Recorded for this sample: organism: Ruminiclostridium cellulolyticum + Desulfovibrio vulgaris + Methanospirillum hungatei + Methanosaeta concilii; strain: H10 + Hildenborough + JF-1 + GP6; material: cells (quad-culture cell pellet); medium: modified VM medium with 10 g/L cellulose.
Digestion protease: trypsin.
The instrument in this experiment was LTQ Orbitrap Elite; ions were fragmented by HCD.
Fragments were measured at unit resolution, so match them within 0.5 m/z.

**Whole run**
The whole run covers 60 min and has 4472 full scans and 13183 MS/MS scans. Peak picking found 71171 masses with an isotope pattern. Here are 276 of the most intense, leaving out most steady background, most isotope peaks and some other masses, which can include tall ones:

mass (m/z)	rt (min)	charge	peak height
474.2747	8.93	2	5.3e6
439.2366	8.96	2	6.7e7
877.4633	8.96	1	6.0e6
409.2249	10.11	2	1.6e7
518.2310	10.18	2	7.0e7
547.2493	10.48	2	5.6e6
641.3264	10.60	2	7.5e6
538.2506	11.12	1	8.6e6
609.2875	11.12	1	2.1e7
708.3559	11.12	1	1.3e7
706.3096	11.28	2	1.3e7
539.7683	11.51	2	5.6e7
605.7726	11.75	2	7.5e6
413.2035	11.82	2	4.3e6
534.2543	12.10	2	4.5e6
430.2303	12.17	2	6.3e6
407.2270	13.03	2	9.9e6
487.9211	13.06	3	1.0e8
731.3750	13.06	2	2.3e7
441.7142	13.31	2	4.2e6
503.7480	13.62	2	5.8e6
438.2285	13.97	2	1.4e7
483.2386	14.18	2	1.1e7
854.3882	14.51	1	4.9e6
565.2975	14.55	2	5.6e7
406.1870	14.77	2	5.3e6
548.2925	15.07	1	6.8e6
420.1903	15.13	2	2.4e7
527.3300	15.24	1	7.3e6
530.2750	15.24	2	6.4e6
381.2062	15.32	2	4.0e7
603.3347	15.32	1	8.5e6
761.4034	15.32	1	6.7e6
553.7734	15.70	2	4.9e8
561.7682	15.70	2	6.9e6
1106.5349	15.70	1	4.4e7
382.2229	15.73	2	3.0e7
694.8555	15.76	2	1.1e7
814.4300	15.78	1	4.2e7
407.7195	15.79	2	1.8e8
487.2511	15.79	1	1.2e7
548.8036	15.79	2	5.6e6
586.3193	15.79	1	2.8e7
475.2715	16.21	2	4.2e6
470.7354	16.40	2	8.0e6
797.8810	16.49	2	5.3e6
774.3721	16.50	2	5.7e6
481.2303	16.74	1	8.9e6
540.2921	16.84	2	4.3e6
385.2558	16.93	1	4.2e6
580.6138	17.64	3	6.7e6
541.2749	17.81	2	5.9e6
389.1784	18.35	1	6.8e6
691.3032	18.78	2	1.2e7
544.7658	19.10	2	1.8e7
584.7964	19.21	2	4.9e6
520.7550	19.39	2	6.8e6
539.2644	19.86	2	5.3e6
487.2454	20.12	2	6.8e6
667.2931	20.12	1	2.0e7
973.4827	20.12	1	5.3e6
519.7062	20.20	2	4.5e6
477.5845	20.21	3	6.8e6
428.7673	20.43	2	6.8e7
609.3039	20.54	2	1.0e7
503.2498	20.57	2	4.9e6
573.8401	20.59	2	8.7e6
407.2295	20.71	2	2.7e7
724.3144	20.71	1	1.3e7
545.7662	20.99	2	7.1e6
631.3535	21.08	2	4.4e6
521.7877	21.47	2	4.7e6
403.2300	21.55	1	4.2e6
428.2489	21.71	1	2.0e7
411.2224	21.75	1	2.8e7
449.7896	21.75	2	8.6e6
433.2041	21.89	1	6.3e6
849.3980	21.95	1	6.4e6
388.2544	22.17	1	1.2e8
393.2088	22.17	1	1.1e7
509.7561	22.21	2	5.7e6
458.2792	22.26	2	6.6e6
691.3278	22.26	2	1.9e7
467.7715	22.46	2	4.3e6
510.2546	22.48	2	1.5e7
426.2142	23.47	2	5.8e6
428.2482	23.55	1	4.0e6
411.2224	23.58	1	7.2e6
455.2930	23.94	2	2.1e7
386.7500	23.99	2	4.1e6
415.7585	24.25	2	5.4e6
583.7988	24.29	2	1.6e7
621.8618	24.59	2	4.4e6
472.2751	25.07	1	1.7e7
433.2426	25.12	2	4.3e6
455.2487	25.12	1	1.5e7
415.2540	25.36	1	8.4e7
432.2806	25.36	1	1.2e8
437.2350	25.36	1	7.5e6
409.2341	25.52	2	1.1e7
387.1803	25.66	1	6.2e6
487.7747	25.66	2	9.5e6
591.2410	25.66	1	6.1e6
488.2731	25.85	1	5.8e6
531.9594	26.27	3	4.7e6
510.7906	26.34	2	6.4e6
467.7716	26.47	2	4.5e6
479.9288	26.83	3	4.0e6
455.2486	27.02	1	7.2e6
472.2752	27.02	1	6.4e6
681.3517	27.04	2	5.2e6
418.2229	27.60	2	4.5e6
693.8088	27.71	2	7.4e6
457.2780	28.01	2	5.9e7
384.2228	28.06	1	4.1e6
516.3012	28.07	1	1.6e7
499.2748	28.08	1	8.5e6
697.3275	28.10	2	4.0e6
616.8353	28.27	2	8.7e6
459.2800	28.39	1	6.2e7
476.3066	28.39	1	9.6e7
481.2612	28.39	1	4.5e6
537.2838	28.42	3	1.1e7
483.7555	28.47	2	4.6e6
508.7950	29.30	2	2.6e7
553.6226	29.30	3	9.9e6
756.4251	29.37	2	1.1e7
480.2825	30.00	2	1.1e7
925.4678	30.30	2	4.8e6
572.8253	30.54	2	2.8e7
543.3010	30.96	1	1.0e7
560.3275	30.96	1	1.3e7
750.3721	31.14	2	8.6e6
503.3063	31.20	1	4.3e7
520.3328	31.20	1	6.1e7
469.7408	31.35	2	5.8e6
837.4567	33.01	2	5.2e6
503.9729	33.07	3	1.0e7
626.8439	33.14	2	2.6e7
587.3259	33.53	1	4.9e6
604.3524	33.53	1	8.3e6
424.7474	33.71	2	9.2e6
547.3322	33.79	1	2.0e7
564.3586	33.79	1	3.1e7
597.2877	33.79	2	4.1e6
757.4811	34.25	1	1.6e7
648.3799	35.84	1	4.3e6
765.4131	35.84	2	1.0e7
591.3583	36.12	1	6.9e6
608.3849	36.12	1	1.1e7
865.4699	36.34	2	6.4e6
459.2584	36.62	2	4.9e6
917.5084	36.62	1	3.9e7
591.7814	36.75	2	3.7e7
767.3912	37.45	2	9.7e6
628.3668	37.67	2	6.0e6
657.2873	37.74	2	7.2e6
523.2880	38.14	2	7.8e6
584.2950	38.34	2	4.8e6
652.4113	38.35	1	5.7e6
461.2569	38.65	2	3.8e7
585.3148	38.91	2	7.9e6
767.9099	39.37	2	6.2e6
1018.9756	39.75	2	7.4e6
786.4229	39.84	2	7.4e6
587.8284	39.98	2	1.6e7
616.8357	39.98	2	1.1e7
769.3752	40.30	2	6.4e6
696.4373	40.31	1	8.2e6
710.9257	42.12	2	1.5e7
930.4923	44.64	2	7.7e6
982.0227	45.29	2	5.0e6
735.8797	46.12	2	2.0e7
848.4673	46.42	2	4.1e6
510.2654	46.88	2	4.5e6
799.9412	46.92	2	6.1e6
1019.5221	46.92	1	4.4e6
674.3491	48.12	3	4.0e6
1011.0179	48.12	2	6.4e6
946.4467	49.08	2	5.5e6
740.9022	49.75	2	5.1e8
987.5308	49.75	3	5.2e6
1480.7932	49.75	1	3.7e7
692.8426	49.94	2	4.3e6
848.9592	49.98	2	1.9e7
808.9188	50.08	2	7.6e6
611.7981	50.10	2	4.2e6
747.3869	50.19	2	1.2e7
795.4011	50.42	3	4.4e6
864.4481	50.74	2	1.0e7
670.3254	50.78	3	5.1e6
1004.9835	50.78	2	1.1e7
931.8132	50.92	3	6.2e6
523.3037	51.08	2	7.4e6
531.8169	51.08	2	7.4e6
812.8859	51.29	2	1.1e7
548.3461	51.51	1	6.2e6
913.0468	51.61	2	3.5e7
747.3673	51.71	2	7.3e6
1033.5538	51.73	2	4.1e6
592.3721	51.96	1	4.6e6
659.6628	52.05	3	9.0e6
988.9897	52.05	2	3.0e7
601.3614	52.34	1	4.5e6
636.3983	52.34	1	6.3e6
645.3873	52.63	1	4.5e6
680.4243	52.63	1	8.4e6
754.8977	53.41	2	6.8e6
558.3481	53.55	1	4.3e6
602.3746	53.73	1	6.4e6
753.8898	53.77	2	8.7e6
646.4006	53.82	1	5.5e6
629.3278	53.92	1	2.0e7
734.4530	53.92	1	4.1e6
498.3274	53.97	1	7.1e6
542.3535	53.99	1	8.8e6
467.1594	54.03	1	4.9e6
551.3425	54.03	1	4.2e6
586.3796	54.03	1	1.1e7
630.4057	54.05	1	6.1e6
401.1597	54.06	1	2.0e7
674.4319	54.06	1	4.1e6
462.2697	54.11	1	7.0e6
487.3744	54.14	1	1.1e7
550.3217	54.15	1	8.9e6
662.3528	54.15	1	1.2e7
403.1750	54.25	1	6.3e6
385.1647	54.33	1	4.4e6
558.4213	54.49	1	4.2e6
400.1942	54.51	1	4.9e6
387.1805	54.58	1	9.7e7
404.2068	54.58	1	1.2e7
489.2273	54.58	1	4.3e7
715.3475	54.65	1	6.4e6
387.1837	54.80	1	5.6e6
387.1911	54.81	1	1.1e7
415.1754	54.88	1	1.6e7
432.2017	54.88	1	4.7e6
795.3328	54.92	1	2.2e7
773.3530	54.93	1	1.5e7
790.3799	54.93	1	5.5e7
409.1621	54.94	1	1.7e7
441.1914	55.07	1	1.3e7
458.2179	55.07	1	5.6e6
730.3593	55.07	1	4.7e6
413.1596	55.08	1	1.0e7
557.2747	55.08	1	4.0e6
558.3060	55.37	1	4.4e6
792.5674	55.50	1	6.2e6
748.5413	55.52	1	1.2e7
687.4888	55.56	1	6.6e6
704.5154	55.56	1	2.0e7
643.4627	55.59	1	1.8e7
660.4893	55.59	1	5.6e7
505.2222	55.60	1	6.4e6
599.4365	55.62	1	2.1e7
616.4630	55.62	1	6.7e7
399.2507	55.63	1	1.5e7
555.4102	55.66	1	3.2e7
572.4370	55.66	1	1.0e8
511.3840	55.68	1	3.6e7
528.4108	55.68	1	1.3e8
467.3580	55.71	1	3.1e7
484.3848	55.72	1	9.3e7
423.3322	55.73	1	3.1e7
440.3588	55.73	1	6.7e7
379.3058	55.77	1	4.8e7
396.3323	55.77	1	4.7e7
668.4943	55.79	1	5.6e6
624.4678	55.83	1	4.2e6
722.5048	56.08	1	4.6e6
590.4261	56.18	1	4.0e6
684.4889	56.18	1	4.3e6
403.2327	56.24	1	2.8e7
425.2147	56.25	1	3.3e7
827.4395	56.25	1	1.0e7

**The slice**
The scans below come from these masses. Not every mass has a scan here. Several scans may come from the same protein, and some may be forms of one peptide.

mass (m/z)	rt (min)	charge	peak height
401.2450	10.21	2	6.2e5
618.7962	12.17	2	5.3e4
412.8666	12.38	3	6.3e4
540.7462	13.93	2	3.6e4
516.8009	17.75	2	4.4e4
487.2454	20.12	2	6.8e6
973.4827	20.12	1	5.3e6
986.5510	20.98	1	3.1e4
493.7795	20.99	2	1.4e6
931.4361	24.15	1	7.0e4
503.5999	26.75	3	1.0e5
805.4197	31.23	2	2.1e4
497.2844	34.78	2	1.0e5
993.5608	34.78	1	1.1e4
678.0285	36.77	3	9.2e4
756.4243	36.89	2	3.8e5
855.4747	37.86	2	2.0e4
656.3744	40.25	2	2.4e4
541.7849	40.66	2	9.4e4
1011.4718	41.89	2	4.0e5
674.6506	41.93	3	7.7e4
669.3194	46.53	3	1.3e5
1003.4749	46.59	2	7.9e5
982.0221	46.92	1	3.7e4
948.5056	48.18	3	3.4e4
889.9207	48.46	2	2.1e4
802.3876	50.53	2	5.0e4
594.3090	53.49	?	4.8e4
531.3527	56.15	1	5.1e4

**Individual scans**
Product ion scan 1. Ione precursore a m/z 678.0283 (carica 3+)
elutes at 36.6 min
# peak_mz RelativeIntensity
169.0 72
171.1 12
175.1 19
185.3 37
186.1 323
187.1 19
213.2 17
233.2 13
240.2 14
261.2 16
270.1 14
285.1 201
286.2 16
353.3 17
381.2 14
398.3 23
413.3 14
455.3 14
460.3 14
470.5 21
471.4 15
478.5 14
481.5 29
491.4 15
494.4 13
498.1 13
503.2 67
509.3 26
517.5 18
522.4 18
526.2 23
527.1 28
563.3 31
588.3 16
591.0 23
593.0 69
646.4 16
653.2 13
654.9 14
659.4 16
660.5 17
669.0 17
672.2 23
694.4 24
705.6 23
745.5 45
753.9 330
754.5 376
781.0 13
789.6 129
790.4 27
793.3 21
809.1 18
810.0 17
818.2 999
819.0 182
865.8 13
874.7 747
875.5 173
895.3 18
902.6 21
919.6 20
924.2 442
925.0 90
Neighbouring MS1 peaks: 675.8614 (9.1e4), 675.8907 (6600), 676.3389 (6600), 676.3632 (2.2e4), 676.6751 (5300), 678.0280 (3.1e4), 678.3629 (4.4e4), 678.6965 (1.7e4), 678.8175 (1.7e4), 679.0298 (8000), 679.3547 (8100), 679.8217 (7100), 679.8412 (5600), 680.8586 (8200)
Matches:
- GQVLGAPTQFNPSGIAYRR: 99%
Protein: Extracellular solute-binding protein family 1 (Ccel_2112, B8I424)
Peak identities: {"y8": 919.6, "y10++": 591.0, "y12++": 705.6, "y13++": 753.9, "y13+++": 503.2, "y14++": 789.6, "y15++": 818.2, "y16++": 874.7, "y17++": 924.2, "b2": 186.1, "b3": 285.1, "b4": 398.3, "b6": 526.2, "y8-NH3": 902.6, "b2-NH3": 169.0, "b6-NH3": 509.3, "precursor-H2O+++": 672.2}

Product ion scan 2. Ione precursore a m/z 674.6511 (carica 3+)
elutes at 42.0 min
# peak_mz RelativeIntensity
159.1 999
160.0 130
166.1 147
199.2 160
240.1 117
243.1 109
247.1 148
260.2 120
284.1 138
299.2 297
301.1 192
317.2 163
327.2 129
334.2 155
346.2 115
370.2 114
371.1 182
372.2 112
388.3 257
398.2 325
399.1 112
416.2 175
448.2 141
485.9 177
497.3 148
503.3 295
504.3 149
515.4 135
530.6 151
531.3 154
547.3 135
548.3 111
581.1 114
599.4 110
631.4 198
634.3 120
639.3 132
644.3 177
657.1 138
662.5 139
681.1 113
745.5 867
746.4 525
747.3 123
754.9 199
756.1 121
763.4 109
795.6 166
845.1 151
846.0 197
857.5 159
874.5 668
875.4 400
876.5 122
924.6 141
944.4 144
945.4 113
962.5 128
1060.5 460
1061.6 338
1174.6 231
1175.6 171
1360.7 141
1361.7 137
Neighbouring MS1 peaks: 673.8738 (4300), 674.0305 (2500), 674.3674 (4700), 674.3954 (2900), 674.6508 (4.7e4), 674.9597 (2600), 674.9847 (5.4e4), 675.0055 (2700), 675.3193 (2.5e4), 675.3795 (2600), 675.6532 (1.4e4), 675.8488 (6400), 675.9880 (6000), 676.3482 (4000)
Matches:
- ASGTVVM(ox)WNWENQDQLK: 99%
Protein: Extracellular solute-binding protein family 1 (Ccel_2112, B8I424)
Peak identities: {"y2": 260.2, "y3": 388.3, "y4": 503.3, "y5": 631.4, "y6": 745.5, "y7": 874.5, "y8": 1060.5, "y9": 1174.6, "y10": 1360.7, "y10++": 681.1, "b4": 317.2, "b5": 416.2, "b6": 515.4, "b9": 962.5, "b11++": 639.3, "b4-H2O": 299.2, "b5-H2O": 398.2, "b6-H2O": 497.3, "b7-H2O": 644.3, "b5-H2O isotope": 399.1, "y6 isotope": 746.4, "y7 isotope": 875.4, "y8 isotope": 1061.6, "y9 isotope": 1175.6, "y10 isotope": 1361.7}

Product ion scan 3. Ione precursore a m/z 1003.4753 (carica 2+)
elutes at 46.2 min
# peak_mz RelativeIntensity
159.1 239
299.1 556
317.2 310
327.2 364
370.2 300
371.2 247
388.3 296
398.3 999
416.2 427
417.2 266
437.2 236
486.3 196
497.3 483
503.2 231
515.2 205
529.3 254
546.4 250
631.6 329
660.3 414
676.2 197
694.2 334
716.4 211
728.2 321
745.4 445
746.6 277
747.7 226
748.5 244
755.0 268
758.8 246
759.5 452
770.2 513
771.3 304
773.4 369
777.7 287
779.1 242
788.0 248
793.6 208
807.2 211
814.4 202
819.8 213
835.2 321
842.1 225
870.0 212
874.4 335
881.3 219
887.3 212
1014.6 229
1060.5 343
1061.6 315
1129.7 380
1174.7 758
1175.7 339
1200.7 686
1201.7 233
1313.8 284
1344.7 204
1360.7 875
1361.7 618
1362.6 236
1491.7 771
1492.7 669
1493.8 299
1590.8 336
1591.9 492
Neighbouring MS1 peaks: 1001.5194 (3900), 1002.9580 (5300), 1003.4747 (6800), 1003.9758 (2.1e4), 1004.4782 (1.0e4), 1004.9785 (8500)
Relative to scan 2, this peptide measures about 16.00 Da lighter. Recurring here: scan 2's y3, y4, y5, y6, y7, y8, y9 and y10.
Matches:
- ASGTVVMWNWENQDQLK: 99%
Protein: Extracellular solute-binding protein family 1 (Ccel_2112, B8I424)
Peak identities: {"y3": 388.3, "y4": 503.2, "y5": 631.6, "y6": 745.4, "y7": 874.4, "y8": 1060.5, "y9": 1174.7, "y10": 1360.7, "y11": 1491.7, "y12": 1590.8, "b4": 317.2, "b5": 416.2, "b6": 515.2, "y3-H2O": 370.2, "y4-NH3": 486.3, "b4-H2O": 299.1, "b5-H2O": 398.3, "b6-H2O": 497.3, "b8-H2O": 814.4, "y6 isotope": 746.6, "y9 isotope": 1175.7, "y10 isotope": 1361.7, "y11 isotope": 1492.7}

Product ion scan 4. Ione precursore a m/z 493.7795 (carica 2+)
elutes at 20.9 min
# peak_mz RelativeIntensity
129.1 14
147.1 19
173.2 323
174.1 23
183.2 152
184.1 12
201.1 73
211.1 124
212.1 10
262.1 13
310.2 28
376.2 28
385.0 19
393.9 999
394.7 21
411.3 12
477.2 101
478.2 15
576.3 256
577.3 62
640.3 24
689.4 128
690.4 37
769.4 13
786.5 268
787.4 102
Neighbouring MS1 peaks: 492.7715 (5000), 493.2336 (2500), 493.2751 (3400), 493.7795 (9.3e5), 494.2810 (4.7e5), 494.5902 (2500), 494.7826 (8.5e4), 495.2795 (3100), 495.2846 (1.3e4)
Matches:
- SLPLVTNDK: 99%
Protein: Extracellular solute-binding protein family 1 (Ccel_2112, B8I424)
Peak identities: {"y1": 147.1, "y2": 262.1, "y3": 376.2, "y4": 477.2, "y5": 576.3, "y6": 689.4, "y7": 786.5, "y7++": 393.9, "b2": 201.1, "b4": 411.3, "y1-H2O": 129.1, "b2-H2O": 183.2, "a2": 173.2, "y4 isotope": 478.2, "y5 isotope": 577.3, "y6 isotope": 690.4, "y7 isotope": 787.4}

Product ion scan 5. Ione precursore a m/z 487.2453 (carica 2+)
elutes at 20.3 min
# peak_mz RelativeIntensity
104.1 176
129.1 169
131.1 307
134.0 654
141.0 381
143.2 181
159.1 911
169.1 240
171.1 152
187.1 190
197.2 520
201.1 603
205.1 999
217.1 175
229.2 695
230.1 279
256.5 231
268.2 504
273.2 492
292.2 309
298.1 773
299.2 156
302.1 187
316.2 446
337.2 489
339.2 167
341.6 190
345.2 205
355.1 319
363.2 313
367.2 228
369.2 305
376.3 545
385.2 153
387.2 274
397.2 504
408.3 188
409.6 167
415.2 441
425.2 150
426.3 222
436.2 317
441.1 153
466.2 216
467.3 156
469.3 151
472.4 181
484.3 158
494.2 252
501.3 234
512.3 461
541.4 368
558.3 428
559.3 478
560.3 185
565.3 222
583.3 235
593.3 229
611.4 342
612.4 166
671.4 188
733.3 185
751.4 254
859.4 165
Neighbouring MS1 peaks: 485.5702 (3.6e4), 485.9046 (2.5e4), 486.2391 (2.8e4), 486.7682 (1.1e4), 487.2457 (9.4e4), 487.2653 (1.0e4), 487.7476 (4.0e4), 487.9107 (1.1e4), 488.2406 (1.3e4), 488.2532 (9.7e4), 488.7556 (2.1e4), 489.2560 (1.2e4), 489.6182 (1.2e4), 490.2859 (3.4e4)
Matches:
- VESVPVASAD: 99%
Protein: Extracellular solute-binding protein family 1 (Ccel_2112, B8I424)
Peak identities: {"y1": 134.0, "y2": 205.1, "y3": 292.2, "y4": 363.2, "y6": 559.3, "b2": 229.2, "b3": 316.2, "b4": 415.2, "b5": 512.3, "b6": 611.4, "y2-H2O": 187.1, "y4-H2O": 345.2, "b3-H2O": 298.1, "b4-H2O": 397.2, "b5-H2O": 494.2, "b6-H2O": 593.3, "b8-H2O": 751.4, "a2": 201.1, "a4": 387.2, "a5": 484.3, "y6 isotope": 560.3, "b6 isotope": 612.4}

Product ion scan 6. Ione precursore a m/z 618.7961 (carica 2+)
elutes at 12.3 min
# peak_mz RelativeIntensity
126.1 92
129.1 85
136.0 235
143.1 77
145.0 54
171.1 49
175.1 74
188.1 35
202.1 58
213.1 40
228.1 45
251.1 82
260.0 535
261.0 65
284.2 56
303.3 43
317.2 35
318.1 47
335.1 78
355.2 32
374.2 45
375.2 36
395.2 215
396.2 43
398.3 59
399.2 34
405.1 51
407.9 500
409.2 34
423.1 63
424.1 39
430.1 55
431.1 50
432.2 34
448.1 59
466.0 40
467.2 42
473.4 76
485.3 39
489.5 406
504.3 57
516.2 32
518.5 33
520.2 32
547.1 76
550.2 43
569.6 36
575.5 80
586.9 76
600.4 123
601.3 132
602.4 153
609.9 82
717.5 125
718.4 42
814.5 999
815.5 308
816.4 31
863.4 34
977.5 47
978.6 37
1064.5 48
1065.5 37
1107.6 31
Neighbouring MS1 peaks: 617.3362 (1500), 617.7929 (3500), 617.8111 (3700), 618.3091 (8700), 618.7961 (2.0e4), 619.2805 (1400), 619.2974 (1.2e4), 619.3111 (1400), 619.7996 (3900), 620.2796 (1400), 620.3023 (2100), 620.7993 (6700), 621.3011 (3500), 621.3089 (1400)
Matches:
- SGDYPDEVAKR: 99%
Protein: NUDIX hydrolase (Ccel_0179, B8I4L3)
Peak identities: {"y1": 175.1, "y2": 303.3, "y3": 374.2, "y4": 473.4, "y5": 602.4, "y6": 717.5, "y7": 814.5, "y7++": 407.9, "y8": 977.5, "y8++": 489.5, "b2": 145.0, "b3": 260.0, "b4": 423.1, "b5": 520.2, "b8": 863.4, "b4-H2O": 405.1, "a4": 395.2, "precursor-H2O++": 609.9, "imm Y": 136.0, "y6 isotope": 718.4, "y7 isotope": 815.5, "y8 isotope": 978.6}

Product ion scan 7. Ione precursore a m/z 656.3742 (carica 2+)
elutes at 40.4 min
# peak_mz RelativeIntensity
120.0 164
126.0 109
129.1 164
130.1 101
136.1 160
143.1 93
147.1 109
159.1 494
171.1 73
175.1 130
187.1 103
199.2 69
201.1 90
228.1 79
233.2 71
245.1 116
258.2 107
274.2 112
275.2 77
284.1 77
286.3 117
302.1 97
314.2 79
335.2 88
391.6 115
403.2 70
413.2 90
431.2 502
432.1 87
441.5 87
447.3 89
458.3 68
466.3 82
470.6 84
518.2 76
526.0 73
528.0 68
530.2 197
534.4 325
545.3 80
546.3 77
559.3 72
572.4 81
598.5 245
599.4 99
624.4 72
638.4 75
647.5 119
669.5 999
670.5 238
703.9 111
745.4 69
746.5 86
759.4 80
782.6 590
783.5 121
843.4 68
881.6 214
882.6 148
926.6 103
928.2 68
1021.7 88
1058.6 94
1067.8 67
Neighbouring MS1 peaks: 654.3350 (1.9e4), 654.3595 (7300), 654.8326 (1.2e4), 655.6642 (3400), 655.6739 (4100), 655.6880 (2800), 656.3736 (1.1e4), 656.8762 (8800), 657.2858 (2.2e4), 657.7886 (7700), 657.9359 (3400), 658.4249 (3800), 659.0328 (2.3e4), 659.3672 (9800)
Matches:
- DEWVLPKGVIR: 99%
Protein: NUDIX hydrolase (Ccel_0179, B8I4L3)
Peak identities: {"y1": 175.1, "y5": 572.4, "y6": 669.5, "y6++": 335.2, "y7": 782.6, "y8": 881.6, "y8++": 441.5, "y9": 1067.8, "y9++": 534.4, "b2": 245.1, "b3": 431.2, "b4": 530.2, "b2-NH3": 228.1, "b3-H2O": 413.2, "a3": 403.2, "precursor-H2O++": 647.5, "imm W": 159.1, "b3 isotope": 432.1, "y6 isotope": 670.5, "y7 isotope": 783.5, "y8 isotope": 882.6}

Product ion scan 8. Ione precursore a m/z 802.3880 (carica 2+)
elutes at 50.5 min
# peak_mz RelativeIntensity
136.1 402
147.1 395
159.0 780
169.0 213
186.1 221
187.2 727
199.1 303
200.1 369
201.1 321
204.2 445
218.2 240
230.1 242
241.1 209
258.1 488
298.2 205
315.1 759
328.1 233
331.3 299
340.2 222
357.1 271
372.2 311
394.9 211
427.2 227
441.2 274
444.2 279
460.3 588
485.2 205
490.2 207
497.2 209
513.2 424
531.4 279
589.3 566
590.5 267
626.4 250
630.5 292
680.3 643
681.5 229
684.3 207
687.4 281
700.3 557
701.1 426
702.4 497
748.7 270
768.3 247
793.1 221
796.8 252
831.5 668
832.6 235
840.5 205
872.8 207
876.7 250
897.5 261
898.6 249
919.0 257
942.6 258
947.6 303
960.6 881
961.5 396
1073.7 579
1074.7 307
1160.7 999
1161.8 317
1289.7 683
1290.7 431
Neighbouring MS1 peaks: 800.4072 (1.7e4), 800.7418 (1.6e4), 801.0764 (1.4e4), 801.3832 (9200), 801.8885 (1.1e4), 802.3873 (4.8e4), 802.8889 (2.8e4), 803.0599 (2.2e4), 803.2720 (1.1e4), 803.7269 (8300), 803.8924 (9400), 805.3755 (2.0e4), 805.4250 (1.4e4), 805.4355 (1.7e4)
Matches:
- DAQESLEELEELAK: 99%
Protein: GTPase HflX (hflX, B8I4L2)
Peak identities: {"y1": 147.1, "y2": 218.2, "y3": 331.3, "y4": 460.3, "y5": 589.3, "y6": 702.4, "y7": 831.5, "y8": 960.6, "y9": 1073.7, "y10": 1160.7, "y11": 1289.7, "b2": 187.2, "b3": 315.1, "b4": 444.2, "b5": 531.4, "y2-H2O": 200.1, "y6-H2O": 684.3, "y8-H2O": 942.6, "b2-H2O": 169.0, "b3-NH3": 298.2, "b4-NH3": 427.2, "b5-H2O": 513.2, "b6-H2O": 626.4, "a2": 159.0, "y7 isotope": 832.6, "y8 isotope": 961.5, "y9 isotope": 1074.7, "y10 isotope": 1161.8, "y11 isotope": 1290.7}

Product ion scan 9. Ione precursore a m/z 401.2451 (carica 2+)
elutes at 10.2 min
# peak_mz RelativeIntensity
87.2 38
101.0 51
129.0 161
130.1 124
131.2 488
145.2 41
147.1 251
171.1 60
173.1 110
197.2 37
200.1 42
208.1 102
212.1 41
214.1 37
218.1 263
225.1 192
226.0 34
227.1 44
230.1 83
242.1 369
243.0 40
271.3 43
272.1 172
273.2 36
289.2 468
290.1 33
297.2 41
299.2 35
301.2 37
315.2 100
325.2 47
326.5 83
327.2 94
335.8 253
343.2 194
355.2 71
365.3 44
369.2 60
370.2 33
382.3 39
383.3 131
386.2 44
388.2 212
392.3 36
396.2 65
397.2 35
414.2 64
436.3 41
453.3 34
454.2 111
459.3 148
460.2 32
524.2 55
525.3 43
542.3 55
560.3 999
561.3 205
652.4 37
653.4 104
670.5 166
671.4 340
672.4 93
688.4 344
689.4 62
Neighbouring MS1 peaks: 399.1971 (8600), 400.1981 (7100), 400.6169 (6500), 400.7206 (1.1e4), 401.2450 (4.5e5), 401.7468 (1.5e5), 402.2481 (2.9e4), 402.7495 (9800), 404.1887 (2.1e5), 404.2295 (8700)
Matches:
- IQTAVAAK: 99%
Protein: Extracellular solute-binding protein family 1 (Ccel_2112, B8I424)
Peak identities: {"y1": 147.1, "y2": 218.1, "y3": 289.2, "y4": 388.2, "y5": 459.3, "y5++": 230.1, "y6": 560.3, "y7": 688.4, "b2": 242.1, "b3": 343.2, "b4": 414.2, "y1-H2O": 129.0, "y2-H2O": 200.1, "y3-NH3": 272.1, "y6-H2O": 542.3, "y7-H2O++": 335.8, "b2-NH3": 225.1, "b3-H2O": 325.2, "b4-H2O": 396.2, "a2": 214.1, "a3": 315.2, "y5 isotope": 460.2, "y6 isotope": 561.3, "y7 isotope": 689.4}

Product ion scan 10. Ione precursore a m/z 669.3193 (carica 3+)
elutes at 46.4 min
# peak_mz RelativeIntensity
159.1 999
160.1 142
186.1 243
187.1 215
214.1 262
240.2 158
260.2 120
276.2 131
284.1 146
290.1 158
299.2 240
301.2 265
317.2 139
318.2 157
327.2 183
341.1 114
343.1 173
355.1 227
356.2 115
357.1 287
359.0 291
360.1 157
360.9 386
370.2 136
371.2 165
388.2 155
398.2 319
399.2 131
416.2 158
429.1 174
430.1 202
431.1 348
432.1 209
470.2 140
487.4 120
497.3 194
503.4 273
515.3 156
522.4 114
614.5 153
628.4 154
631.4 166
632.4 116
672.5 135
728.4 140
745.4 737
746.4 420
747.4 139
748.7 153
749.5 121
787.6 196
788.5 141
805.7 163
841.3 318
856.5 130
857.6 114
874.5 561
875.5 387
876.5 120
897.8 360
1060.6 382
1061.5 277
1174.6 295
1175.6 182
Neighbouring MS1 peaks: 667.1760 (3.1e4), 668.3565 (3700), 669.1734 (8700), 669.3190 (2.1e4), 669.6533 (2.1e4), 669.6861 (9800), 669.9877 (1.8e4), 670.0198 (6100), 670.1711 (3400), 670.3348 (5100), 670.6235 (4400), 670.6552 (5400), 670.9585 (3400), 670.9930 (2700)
The same neutral mass as scan 3, at another charge and at about the same time. Shared peaks include scan 3's b5, b6, y4, y5, y6, y7, y8 and y9.
Matches:
- ASGTVVMWNWENQDQLK: 99%
Protein: Extracellular solute-binding protein family 1 (Ccel_2112, B8I424)
Peak identities: {"y2": 260.2, "y4": 503.4, "y5": 631.4, "y6": 745.4, "y7": 874.5, "y8": 1060.6, "y9": 1174.6, "b4": 317.2, "b5": 416.2, "b6": 515.3, "y3-H2O": 370.2, "y3-NH3": 371.2, "y6-NH3": 728.4, "b4-H2O": 299.2, "b5-H2O": 398.2, "b6-H2O": 497.3, "b7-H2O": 628.4, "a6": 487.4, "y3 or a5": 388.2, "y7 isotope": 875.5, "y8 isotope": 1061.5, "y9 isotope": 1175.6}

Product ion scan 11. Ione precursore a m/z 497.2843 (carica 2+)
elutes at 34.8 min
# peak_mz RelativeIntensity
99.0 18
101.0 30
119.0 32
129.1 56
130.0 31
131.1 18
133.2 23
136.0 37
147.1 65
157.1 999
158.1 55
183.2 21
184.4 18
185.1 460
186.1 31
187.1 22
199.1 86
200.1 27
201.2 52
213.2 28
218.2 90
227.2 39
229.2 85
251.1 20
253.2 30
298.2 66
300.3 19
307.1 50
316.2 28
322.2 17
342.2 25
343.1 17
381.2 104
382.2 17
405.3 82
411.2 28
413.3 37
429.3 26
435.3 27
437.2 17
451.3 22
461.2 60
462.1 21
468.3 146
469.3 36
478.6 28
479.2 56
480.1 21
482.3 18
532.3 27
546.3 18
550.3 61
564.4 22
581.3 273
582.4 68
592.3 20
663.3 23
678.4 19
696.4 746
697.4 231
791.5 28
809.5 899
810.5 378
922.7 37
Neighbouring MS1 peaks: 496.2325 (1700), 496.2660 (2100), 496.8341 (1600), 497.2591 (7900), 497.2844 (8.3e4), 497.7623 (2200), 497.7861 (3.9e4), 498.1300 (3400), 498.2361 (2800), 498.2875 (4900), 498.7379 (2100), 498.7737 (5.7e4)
Matches:
- ALIN(deam)LSYAK: 99%
Protein: NUDIX hydrolase (Ccel_0179, B8I4L3)
Peak identities: {"y1": 147.1, "y2": 218.2, "y3": 381.2, "y4": 468.3, "y5": 581.3, "y6": 696.4, "y7": 809.5, "y7++": 405.3, "y8": 922.7, "b2": 185.1, "b3": 298.2, "b4": 413.3, "y1-H2O": 129.1, "y2-NH3": 201.2, "y4-NH3": 451.3, "y5-NH3": 564.4, "y6-H2O": 678.4, "y7-H2O": 791.5, "a2": 157.1, "imm Y": 136.0, "y3 isotope": 382.2, "y4 isotope": 469.3, "y5 isotope": 582.4, "y6 isotope": 697.4, "y7 isotope": 810.5}

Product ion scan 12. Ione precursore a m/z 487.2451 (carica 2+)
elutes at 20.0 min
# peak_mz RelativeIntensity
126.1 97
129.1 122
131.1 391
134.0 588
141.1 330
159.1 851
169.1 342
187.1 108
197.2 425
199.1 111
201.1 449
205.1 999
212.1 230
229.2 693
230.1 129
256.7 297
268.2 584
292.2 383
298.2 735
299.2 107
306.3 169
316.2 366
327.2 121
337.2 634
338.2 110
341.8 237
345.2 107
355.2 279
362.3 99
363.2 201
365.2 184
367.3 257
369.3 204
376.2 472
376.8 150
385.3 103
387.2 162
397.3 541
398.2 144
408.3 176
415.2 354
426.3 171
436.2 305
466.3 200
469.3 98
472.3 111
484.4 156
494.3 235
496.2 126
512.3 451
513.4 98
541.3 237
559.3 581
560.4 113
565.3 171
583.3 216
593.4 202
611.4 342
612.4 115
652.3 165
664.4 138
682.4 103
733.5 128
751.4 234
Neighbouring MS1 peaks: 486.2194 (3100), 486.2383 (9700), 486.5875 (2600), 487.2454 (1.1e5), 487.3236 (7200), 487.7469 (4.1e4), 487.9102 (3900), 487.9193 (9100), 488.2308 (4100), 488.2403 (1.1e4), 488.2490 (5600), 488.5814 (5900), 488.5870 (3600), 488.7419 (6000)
The same precursor as scan 5 and at about the same time. The peaks in common include that scan's b4, b5, b6, y1, y2, y3, y4 and y6.
Matches:
- VESVPVASAD: 99%
Protein: Extracellular solute-binding protein family 1 (Ccel_2112, B8I424)
Peak identities: {"y1": 134.0, "y2": 205.1, "y3": 292.2, "y4": 363.2, "y6": 559.3, "b2": 229.2, "b3": 316.2, "b4": 415.2, "b5": 512.3, "b6": 611.4, "b7": 682.4, "y2-H2O": 187.1, "y4-H2O": 345.2, "b3-H2O": 298.2, "b4-H2O": 397.3, "b5-H2O": 494.3, "b6-H2O": 593.4, "b7-H2O": 664.4, "b8-H2O": 751.4, "a2": 201.1, "a4": 387.2, "b4-H2O isotope": 398.2, "b5 isotope": 513.4, "y6 isotope": 560.4, "b6 isotope": 612.4}

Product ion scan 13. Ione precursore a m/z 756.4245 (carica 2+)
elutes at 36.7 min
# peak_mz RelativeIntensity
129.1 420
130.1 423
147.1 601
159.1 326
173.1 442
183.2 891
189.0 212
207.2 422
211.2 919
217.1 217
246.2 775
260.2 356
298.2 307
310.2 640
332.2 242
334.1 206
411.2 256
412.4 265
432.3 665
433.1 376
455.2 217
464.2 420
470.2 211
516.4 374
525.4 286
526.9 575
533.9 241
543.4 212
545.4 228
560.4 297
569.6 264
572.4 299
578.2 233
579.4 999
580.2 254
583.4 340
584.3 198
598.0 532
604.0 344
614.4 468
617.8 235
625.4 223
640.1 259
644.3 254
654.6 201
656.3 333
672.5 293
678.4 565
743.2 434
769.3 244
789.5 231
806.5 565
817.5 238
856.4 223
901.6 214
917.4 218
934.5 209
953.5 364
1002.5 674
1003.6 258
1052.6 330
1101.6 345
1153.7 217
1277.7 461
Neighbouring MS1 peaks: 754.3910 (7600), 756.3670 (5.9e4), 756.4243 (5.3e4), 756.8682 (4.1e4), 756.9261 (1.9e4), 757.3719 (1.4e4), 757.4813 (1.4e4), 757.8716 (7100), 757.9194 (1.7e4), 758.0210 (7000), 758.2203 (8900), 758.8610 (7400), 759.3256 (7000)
Against scan 4, the neutral mass is about 525.29 Da heavier. The peaks in common include scan 4's b4. Moved by the same mass, divided by the ion's charge: that scan's y1 to 672.5 (y7 here), y3 to 901.6 (y9 here), y4 to 1002.5 (y10 here), y5 to 1101.6 (y11 here), y7++ to 656.3 (y13++ here).
Matches:
- SLPLVTNDKGQVLGA: 99%
Protein: Extracellular solute-binding protein family 1 (Ccel_2112, B8I424)
Peak identities: {"y2": 147.1, "y3": 260.2, "y7": 672.5, "y9": 901.6, "y10": 1002.5, "y11": 1101.6, "y13++": 656.3, "b3": 298.2, "b4": 411.2, "b11": 1153.7, "y2-H2O": 129.1, "y5-NH3": 470.2, "b2-H2O": 183.2, "a2": 173.1, "y10 isotope": 1003.6}

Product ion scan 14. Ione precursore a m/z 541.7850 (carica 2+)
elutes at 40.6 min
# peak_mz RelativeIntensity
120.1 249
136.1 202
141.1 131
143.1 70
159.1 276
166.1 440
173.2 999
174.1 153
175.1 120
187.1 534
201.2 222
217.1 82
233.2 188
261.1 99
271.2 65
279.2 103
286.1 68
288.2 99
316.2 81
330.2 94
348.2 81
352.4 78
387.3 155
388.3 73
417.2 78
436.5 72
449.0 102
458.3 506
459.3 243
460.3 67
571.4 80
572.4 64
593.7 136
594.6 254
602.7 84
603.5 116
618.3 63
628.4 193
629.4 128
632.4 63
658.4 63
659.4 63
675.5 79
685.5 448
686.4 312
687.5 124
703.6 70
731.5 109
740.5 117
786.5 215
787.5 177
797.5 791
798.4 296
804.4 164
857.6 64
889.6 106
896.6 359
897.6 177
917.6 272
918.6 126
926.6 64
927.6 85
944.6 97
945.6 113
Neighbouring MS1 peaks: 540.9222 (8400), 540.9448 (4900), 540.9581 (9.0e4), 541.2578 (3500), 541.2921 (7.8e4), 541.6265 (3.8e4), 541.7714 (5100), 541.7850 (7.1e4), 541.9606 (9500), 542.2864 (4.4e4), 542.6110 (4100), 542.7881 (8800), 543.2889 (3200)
Matches:
- GEVGFRGTLF: 99%
Protein: Extracellular solute-binding protein family 1 (Ccel_2112, B8I424)
Peak identities: {"y1": 166.1, "y2": 279.2, "y6": 740.5, "y7": 797.5, "y8": 896.6, "y8++": 449.0, "b2": 187.1, "b3": 286.1, "b7++": 352.4, "b8": 804.4, "b9": 917.6, "y2-H2O": 261.1, "b6-H2O": 628.4, "a2": 159.1, "a6": 618.3, "a7": 675.5, "a9": 889.6, "imm F": 120.1, "y7 isotope": 798.4, "y8 isotope": 897.6, "b9 isotope": 918.6}

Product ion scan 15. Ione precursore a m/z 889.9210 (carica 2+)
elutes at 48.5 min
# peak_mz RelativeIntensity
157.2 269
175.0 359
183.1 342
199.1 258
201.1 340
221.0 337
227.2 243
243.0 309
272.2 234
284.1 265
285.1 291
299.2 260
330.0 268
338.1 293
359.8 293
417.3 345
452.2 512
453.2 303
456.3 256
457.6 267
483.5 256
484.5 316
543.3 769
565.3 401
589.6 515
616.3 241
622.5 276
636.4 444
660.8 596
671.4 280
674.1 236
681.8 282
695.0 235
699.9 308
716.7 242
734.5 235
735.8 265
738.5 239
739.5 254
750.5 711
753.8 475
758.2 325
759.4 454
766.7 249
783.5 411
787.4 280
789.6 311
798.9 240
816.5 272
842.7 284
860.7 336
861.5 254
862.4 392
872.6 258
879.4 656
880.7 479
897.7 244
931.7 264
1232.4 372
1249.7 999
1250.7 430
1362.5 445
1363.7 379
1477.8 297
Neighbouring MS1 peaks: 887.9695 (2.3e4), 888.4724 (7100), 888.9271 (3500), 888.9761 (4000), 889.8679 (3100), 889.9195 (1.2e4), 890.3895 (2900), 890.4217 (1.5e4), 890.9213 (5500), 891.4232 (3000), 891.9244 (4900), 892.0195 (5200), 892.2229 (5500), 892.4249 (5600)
Matches: not identified

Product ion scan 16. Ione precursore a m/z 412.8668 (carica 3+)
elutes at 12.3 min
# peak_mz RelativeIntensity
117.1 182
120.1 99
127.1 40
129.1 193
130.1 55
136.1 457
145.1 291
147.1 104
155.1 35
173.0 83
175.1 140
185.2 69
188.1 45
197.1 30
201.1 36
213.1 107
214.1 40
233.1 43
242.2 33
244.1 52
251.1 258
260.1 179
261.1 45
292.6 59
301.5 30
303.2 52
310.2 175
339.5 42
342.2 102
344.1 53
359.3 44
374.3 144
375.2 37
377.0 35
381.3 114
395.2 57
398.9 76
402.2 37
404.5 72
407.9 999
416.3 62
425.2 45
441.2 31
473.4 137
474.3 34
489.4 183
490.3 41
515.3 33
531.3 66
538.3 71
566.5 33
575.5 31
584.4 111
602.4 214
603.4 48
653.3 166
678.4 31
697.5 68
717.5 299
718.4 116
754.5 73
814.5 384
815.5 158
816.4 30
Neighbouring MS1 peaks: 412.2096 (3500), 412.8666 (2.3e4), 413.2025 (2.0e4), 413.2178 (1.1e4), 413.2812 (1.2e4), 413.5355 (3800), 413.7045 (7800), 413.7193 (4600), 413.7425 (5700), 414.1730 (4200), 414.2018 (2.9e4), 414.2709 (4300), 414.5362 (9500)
The same neutral mass as scan 6, at another charge and at about the same time. Recurring here: that scan's y2, y3, y4, y5, y6, y7, y7++ and y8++.
Matches:
- SGDYPDEVAKR: 99%
Protein: NUDIX hydrolase (Ccel_0179, B8I4L3)
Peak identities: {"y1": 175.1, "y2": 303.2, "y3": 374.3, "y4": 473.4, "y5": 602.4, "y6": 717.5, "y7": 814.5, "y7++": 407.9, "y8++": 489.4, "y10++": 575.5, "b2": 145.1, "b3": 260.1, "y5-H2O": 584.4, "b2-H2O": 127.1, "b3-H2O": 242.2, "a2": 117.1, "imm Y": 136.1, "y3 isotope": 375.2, "y4 isotope": 474.3, "y5 isotope": 603.4, "y6 isotope": 718.4, "y7 isotope": 815.5}

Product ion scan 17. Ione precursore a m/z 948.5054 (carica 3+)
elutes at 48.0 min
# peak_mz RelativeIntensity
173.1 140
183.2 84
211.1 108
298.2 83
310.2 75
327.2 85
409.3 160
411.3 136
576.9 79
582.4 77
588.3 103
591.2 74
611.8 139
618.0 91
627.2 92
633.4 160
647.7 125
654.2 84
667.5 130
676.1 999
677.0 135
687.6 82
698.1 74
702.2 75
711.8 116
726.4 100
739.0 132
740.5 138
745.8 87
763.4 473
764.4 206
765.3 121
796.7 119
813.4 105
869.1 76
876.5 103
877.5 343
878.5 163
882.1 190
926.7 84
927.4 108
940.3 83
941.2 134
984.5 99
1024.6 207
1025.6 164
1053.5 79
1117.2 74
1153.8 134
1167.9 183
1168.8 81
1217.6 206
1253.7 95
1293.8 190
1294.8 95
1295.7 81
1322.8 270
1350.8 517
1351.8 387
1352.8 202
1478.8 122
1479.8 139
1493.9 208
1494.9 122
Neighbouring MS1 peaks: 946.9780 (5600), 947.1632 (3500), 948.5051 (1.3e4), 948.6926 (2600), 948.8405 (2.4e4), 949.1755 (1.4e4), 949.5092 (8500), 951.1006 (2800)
Against scan 13, this peptide measures about 1331.66 Da heavier. The peaks in common include that scan's b3, b4 and b11. Shifted by that mass: that scan's y2 to 1478.8 (y14 here).
Matches:
- SLPLVTNDKGQVLGAPTQFNPSGIAYR: 99%
Protein: Extracellular solute-binding protein family 1 (Ccel_2112, B8I424)
Peak identities: {"y3": 409.3, "y7": 763.4, "y8": 877.5, "y9": 1024.6, "y10++": 576.9, "y11": 1253.7, "y12": 1350.8, "y12++": 676.1, "y14": 1478.8, "y15++": 796.7, "y21++": 1117.2, "y22++": 1167.9, "y25+++": 882.1, "b3": 298.2, "b4": 411.3, "b11": 1153.8, "b12++": 627.2, "b15": 1493.9, "b19++": 984.5, "b2-H2O": 183.2, "b14++ or y13++": 711.8, "y7 isotope": 764.4, "y8 isotope": 878.5, "y12 isotope": 1351.8, "y14 isotope": 1479.8, "b15 isotope": 1494.9}

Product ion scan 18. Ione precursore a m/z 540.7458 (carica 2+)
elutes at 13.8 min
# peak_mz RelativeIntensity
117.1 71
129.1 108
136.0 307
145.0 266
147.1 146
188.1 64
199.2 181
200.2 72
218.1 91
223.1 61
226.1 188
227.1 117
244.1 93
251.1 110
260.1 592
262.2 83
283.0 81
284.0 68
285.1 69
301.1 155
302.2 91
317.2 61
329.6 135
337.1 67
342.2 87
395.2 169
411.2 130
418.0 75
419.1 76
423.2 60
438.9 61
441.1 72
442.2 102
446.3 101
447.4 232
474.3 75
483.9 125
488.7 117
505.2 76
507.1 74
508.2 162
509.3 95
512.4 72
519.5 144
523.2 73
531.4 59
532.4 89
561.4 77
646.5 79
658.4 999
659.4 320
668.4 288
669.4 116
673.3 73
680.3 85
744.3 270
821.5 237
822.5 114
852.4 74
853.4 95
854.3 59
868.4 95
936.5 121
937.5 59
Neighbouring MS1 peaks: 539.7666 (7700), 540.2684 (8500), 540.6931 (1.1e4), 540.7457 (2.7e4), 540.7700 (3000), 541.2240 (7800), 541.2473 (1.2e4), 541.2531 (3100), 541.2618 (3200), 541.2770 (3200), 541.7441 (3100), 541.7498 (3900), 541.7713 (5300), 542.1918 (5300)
Compared with scan 6, this peptide measures about 156.10 Da lighter. Recurring here: scan 6's b2, b3 and b4. Moved by the same mass: scan 6's y2 to 147.1 (y1 here), y3 to 218.1 (y2 here), y4 to 317.2 (y3 here), y5 to 446.3 (y4 here), y6 to 561.4 (y5 here).
Matches:
- SGDYPDEVAK: 99%
Protein: NUDIX hydrolase (Ccel_0179, B8I4L3)
Peak identities: {"y1": 147.1, "y2": 218.1, "y3": 317.2, "y4": 446.3, "y5": 561.4, "y6": 658.4, "y6++": 329.6, "y7": 821.5, "y7++": 411.2, "y8": 936.5, "b2": 145.0, "b3": 260.1, "b4": 423.2, "y1-H2O": 129.1, "a2": 117.1, "a4": 395.2, "imm Y": 136.0, "y6 isotope": 659.4, "y7 isotope": 822.5, "y8 isotope": 937.5}

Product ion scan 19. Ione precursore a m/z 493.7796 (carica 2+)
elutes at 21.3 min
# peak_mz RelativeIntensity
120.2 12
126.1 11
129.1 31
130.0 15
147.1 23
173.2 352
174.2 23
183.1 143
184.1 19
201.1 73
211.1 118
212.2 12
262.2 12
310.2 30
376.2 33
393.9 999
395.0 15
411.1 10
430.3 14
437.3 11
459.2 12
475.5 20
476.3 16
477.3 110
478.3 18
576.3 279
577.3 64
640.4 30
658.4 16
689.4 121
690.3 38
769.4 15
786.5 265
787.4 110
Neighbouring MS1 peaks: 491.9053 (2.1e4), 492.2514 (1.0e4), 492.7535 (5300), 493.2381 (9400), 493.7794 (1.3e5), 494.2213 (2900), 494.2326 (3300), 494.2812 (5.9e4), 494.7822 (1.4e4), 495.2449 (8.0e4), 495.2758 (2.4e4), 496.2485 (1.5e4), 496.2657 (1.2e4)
Same precursor as scan 4 and at about the same time. Shared peaks include scan 4's y1, y2, y3, y4, y5, y6, y7 and y7++.
Matches:
- SLPLVTNDK: 99%
Protein: Extracellular solute-binding protein family 1 (Ccel_2112, B8I424)
Peak identities: {"y1": 147.1, "y2": 262.2, "y3": 376.2, "y4": 477.3, "y5": 576.3, "y6": 689.4, "y7": 786.5, "y7++": 393.9, "b2": 201.1, "y1-H2O": 129.1, "b2-H2O": 183.1, "a2": 173.2, "y4 isotope": 478.3, "y5 isotope": 577.3, "y6 isotope": 690.3, "y7 isotope": 787.4}

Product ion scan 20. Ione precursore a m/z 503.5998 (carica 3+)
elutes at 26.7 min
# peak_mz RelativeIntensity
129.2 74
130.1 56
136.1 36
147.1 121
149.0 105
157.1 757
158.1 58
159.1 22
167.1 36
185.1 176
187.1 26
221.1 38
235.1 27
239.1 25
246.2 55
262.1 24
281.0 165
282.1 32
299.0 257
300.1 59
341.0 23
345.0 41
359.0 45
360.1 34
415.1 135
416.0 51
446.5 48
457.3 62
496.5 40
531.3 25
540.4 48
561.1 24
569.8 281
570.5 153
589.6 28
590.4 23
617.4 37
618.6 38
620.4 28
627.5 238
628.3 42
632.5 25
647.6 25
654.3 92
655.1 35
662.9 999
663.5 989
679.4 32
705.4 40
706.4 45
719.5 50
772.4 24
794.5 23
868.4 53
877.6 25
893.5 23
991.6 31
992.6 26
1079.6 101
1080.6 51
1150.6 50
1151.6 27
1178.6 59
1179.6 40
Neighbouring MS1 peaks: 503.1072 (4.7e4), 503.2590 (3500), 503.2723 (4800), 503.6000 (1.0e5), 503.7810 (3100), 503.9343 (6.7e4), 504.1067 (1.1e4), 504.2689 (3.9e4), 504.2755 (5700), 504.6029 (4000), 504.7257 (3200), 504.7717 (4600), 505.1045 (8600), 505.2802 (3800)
Matches:
- AIADFNTRYPNVK: 99%
Protein: Extracellular solute-binding protein family 1 (Ccel_2112, B8I424)
Peak identities: {"y1": 147.1, "y2": 246.2, "y4": 457.3, "y5": 620.4, "y7": 877.6, "y8": 991.6, "y8++": 496.5, "y9++": 569.8, "y10++": 627.5, "y11++": 662.9, "y12++": 719.5, "b2": 185.1, "b2-H2O": 167.1, "a2": 157.1, "y11-NH3++ or y11-H2O++": 654.3, "imm Y": 136.1}

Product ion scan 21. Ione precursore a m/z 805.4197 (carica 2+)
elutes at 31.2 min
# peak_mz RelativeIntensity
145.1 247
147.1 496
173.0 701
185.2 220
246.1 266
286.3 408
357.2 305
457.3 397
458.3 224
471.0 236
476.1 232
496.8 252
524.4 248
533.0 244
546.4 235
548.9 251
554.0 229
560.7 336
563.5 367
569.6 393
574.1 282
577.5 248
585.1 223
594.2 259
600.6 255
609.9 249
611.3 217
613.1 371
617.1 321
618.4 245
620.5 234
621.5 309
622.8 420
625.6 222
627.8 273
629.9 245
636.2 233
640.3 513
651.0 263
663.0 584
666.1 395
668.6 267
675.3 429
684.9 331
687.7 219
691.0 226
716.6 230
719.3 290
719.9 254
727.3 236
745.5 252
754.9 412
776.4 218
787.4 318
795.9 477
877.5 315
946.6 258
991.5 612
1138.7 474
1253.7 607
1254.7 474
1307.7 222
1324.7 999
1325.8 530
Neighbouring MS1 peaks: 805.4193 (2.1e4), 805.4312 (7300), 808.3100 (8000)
Compared with scan 20, this peptide measures about 101.05 Da heavier. Shared peaks include scan 20's y1, y2, y4, y5, y7, y8, y8++ and y11++. Shifted by that mass: scan 20's b2 to 286.3 (b3 here).
Matches:
- TAIADFNTRYPNVK: 99%
Protein: Extracellular solute-binding protein family 1 (Ccel_2112, B8I424)
Peak identities: {"y1": 147.1, "y2": 246.1, "y4": 457.3, "y5": 620.5, "y6": 776.4, "y7": 877.5, "y8": 991.5, "y8++": 496.8, "y9": 1138.7, "y10": 1253.7, "y11": 1324.7, "y11++": 663.0, "y13++": 754.9, "b2": 173.0, "b3": 286.3, "b4": 357.2, "b10++": 577.5, "y10-H2O++": 618.4, "y11-NH3": 1307.7, "a2": 145.1, "y10 isotope": 1254.7, "y11 isotope": 1325.8}

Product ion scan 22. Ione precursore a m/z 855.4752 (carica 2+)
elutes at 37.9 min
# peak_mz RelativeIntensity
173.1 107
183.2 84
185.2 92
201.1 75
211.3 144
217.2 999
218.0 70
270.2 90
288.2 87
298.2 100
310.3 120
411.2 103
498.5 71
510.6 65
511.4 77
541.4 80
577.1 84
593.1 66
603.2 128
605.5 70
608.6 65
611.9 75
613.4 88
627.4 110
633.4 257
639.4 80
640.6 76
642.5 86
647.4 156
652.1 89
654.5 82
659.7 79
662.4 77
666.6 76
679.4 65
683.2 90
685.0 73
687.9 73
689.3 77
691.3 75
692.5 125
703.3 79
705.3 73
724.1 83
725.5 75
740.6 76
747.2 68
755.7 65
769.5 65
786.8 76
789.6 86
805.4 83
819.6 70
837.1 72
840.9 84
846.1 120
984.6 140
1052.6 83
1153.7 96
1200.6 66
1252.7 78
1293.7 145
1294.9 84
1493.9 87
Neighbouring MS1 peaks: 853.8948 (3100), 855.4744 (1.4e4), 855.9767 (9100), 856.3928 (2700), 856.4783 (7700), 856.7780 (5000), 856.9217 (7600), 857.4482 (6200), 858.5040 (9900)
Relative to scan 13, this peptide measures about 198.10 Da heavier. Shared peaks include scan 13's b3, b4 and b11. Shifted by that mass, divided by the ion's charge: that scan's y10 to 1200.6 (y12 here), y13++ to 755.7 (y15++ here).
Matches:
- SLPLVTNDKGQVLGAPT: 99%
Protein: Extracellular solute-binding protein family 1 (Ccel_2112, B8I424)
Peak identities: {"y2": 217.2, "y3": 288.2, "y12": 1200.6, "y15++": 755.7, "b2": 201.1, "b3": 298.2, "b4": 411.2, "b7": 725.5, "b11": 1153.7, "b12": 1252.7, "b15": 1493.9, "y11-H2O++": 541.4, "b2-H2O": 183.2, "a2": 173.1, "a3": 270.2}

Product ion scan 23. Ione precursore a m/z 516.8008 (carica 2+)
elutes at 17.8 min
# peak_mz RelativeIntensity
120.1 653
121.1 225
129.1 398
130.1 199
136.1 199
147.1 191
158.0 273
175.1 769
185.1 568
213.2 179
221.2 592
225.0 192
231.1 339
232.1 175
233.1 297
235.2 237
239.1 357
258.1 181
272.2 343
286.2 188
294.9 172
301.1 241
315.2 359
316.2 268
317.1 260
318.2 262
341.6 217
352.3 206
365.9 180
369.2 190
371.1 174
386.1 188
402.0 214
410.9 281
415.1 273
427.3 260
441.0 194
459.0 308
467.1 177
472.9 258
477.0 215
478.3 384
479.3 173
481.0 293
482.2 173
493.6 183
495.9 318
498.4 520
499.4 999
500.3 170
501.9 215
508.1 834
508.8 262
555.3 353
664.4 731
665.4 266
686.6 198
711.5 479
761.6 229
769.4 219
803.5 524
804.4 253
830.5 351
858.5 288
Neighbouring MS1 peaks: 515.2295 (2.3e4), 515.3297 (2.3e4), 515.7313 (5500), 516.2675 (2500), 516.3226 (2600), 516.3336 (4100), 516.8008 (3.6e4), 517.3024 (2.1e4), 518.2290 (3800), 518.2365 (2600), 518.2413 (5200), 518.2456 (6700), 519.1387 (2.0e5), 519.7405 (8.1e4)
Matches:
- VIRGEVGFR: 99%
Protein: Extracellular solute-binding protein family 1 (Ccel_2112, B8I424)
Peak identities: {"y1": 175.1, "y4": 478.3, "y6": 664.4, "y7++": 410.9, "b2": 213.2, "b3": 369.2, "b5": 555.3, "b7": 711.5, "b8": 858.5, "b3-NH3": 352.3, "a2": 185.1, "precursor-H2O++": 508.1, "imm F": 120.1, "y6 isotope": 665.4}

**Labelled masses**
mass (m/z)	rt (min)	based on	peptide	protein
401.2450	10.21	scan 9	IQTAVAAK	Extracellular solute-binding protein family 1 (B8I424)
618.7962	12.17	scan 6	SGDYPDEVAKR	NUDIX hydrolase (B8I4L3)
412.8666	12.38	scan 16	SGDYPDEVAKR	NUDIX hydrolase (B8I4L3)
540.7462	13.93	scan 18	SGDYPDEVAK	NUDIX hydrolase (B8I4L3)
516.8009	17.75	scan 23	VIRGEVGFR	Extracellular solute-binding protein family 1 (B8I424)
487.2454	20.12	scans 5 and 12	VESVPVASAD	Extracellular solute-binding protein family 1 (B8I424)
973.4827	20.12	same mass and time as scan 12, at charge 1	VESVPVASAD	Extracellular solute-binding protein family 1 (B8I424)
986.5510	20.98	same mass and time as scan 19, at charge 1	SLPLVTNDK	Extracellular solute-binding protein family 1 (B8I424)
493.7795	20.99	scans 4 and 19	SLPLVTNDK	Extracellular solute-binding protein family 1 (B8I424)
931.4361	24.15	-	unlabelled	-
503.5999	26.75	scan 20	AIADFNTRYPNVK	Extracellular solute-binding protein family 1 (B8I424)
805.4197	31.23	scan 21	TAIADFNTRYPNVK	Extracellular solute-binding protein family 1 (B8I424)
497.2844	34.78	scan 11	ALIN(deam)LSYAK	NUDIX hydrolase (B8I4L3)
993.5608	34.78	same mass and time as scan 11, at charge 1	ALIN(deam)LSYAK	NUDIX hydrolase (B8I4L3)
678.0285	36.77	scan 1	GQVLGAPTQFNPSGIAYRR	Extracellular solute-binding protein family 1 (B8I424)
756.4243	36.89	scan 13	SLPLVTNDKGQVLGA	Extracellular solute-binding protein family 1 (B8I424)
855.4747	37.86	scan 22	SLPLVTNDKGQVLGAPT	Extracellular solute-binding protein family 1 (B8I424)
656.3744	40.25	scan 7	DEWVLPKGVIR	NUDIX hydrolase (B8I4L3)
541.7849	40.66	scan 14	GEVGFRGTLF	Extracellular solute-binding protein family 1 (B8I424)
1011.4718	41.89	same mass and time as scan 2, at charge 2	ASGTVVM(ox)WNWENQDQLK	Extracellular solute-binding protein family 1 (B8I424)
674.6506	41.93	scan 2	ASGTVVM(ox)WNWENQDQLK	Extracellular solute-binding protein family 1 (B8I424)
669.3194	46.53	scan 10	ASGTVVMWNWENQDQLK	Extracellular solute-binding protein family 1 (B8I424)
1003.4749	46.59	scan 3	ASGTVVMWNWENQDQLK	Extracellular solute-binding protein family 1 (B8I424)
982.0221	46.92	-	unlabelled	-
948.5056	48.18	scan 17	SLPLVTNDKGQVLGAPTQFNPSGIAYR	Extracellular solute-binding protein family 1 (B8I424)
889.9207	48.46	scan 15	unlabelled	-
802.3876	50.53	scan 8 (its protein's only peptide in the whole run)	DAQESLEELEELAK	hflX (rests on one peptide)
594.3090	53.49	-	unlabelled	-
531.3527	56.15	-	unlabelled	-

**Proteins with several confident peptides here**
- Scans 1, 2, 3, 4, 5, 9, 10, 12, 13, 14, 17, 19, 20, 21, 22 and 23: 12 peptides of Extracellular solute-binding protein family 1 (Ccel_2112, B8I424). These scans cover residues 59-99, 104-111, 117-129 and 153-180 of its 449 residues.
- Scans 6, 7, 11, 16 and 18: 4 peptides of NUDIX hydrolase (Ccel_0179, B8I4L3). These scans cover residues 25-46 and 124-132 of its 137 residues.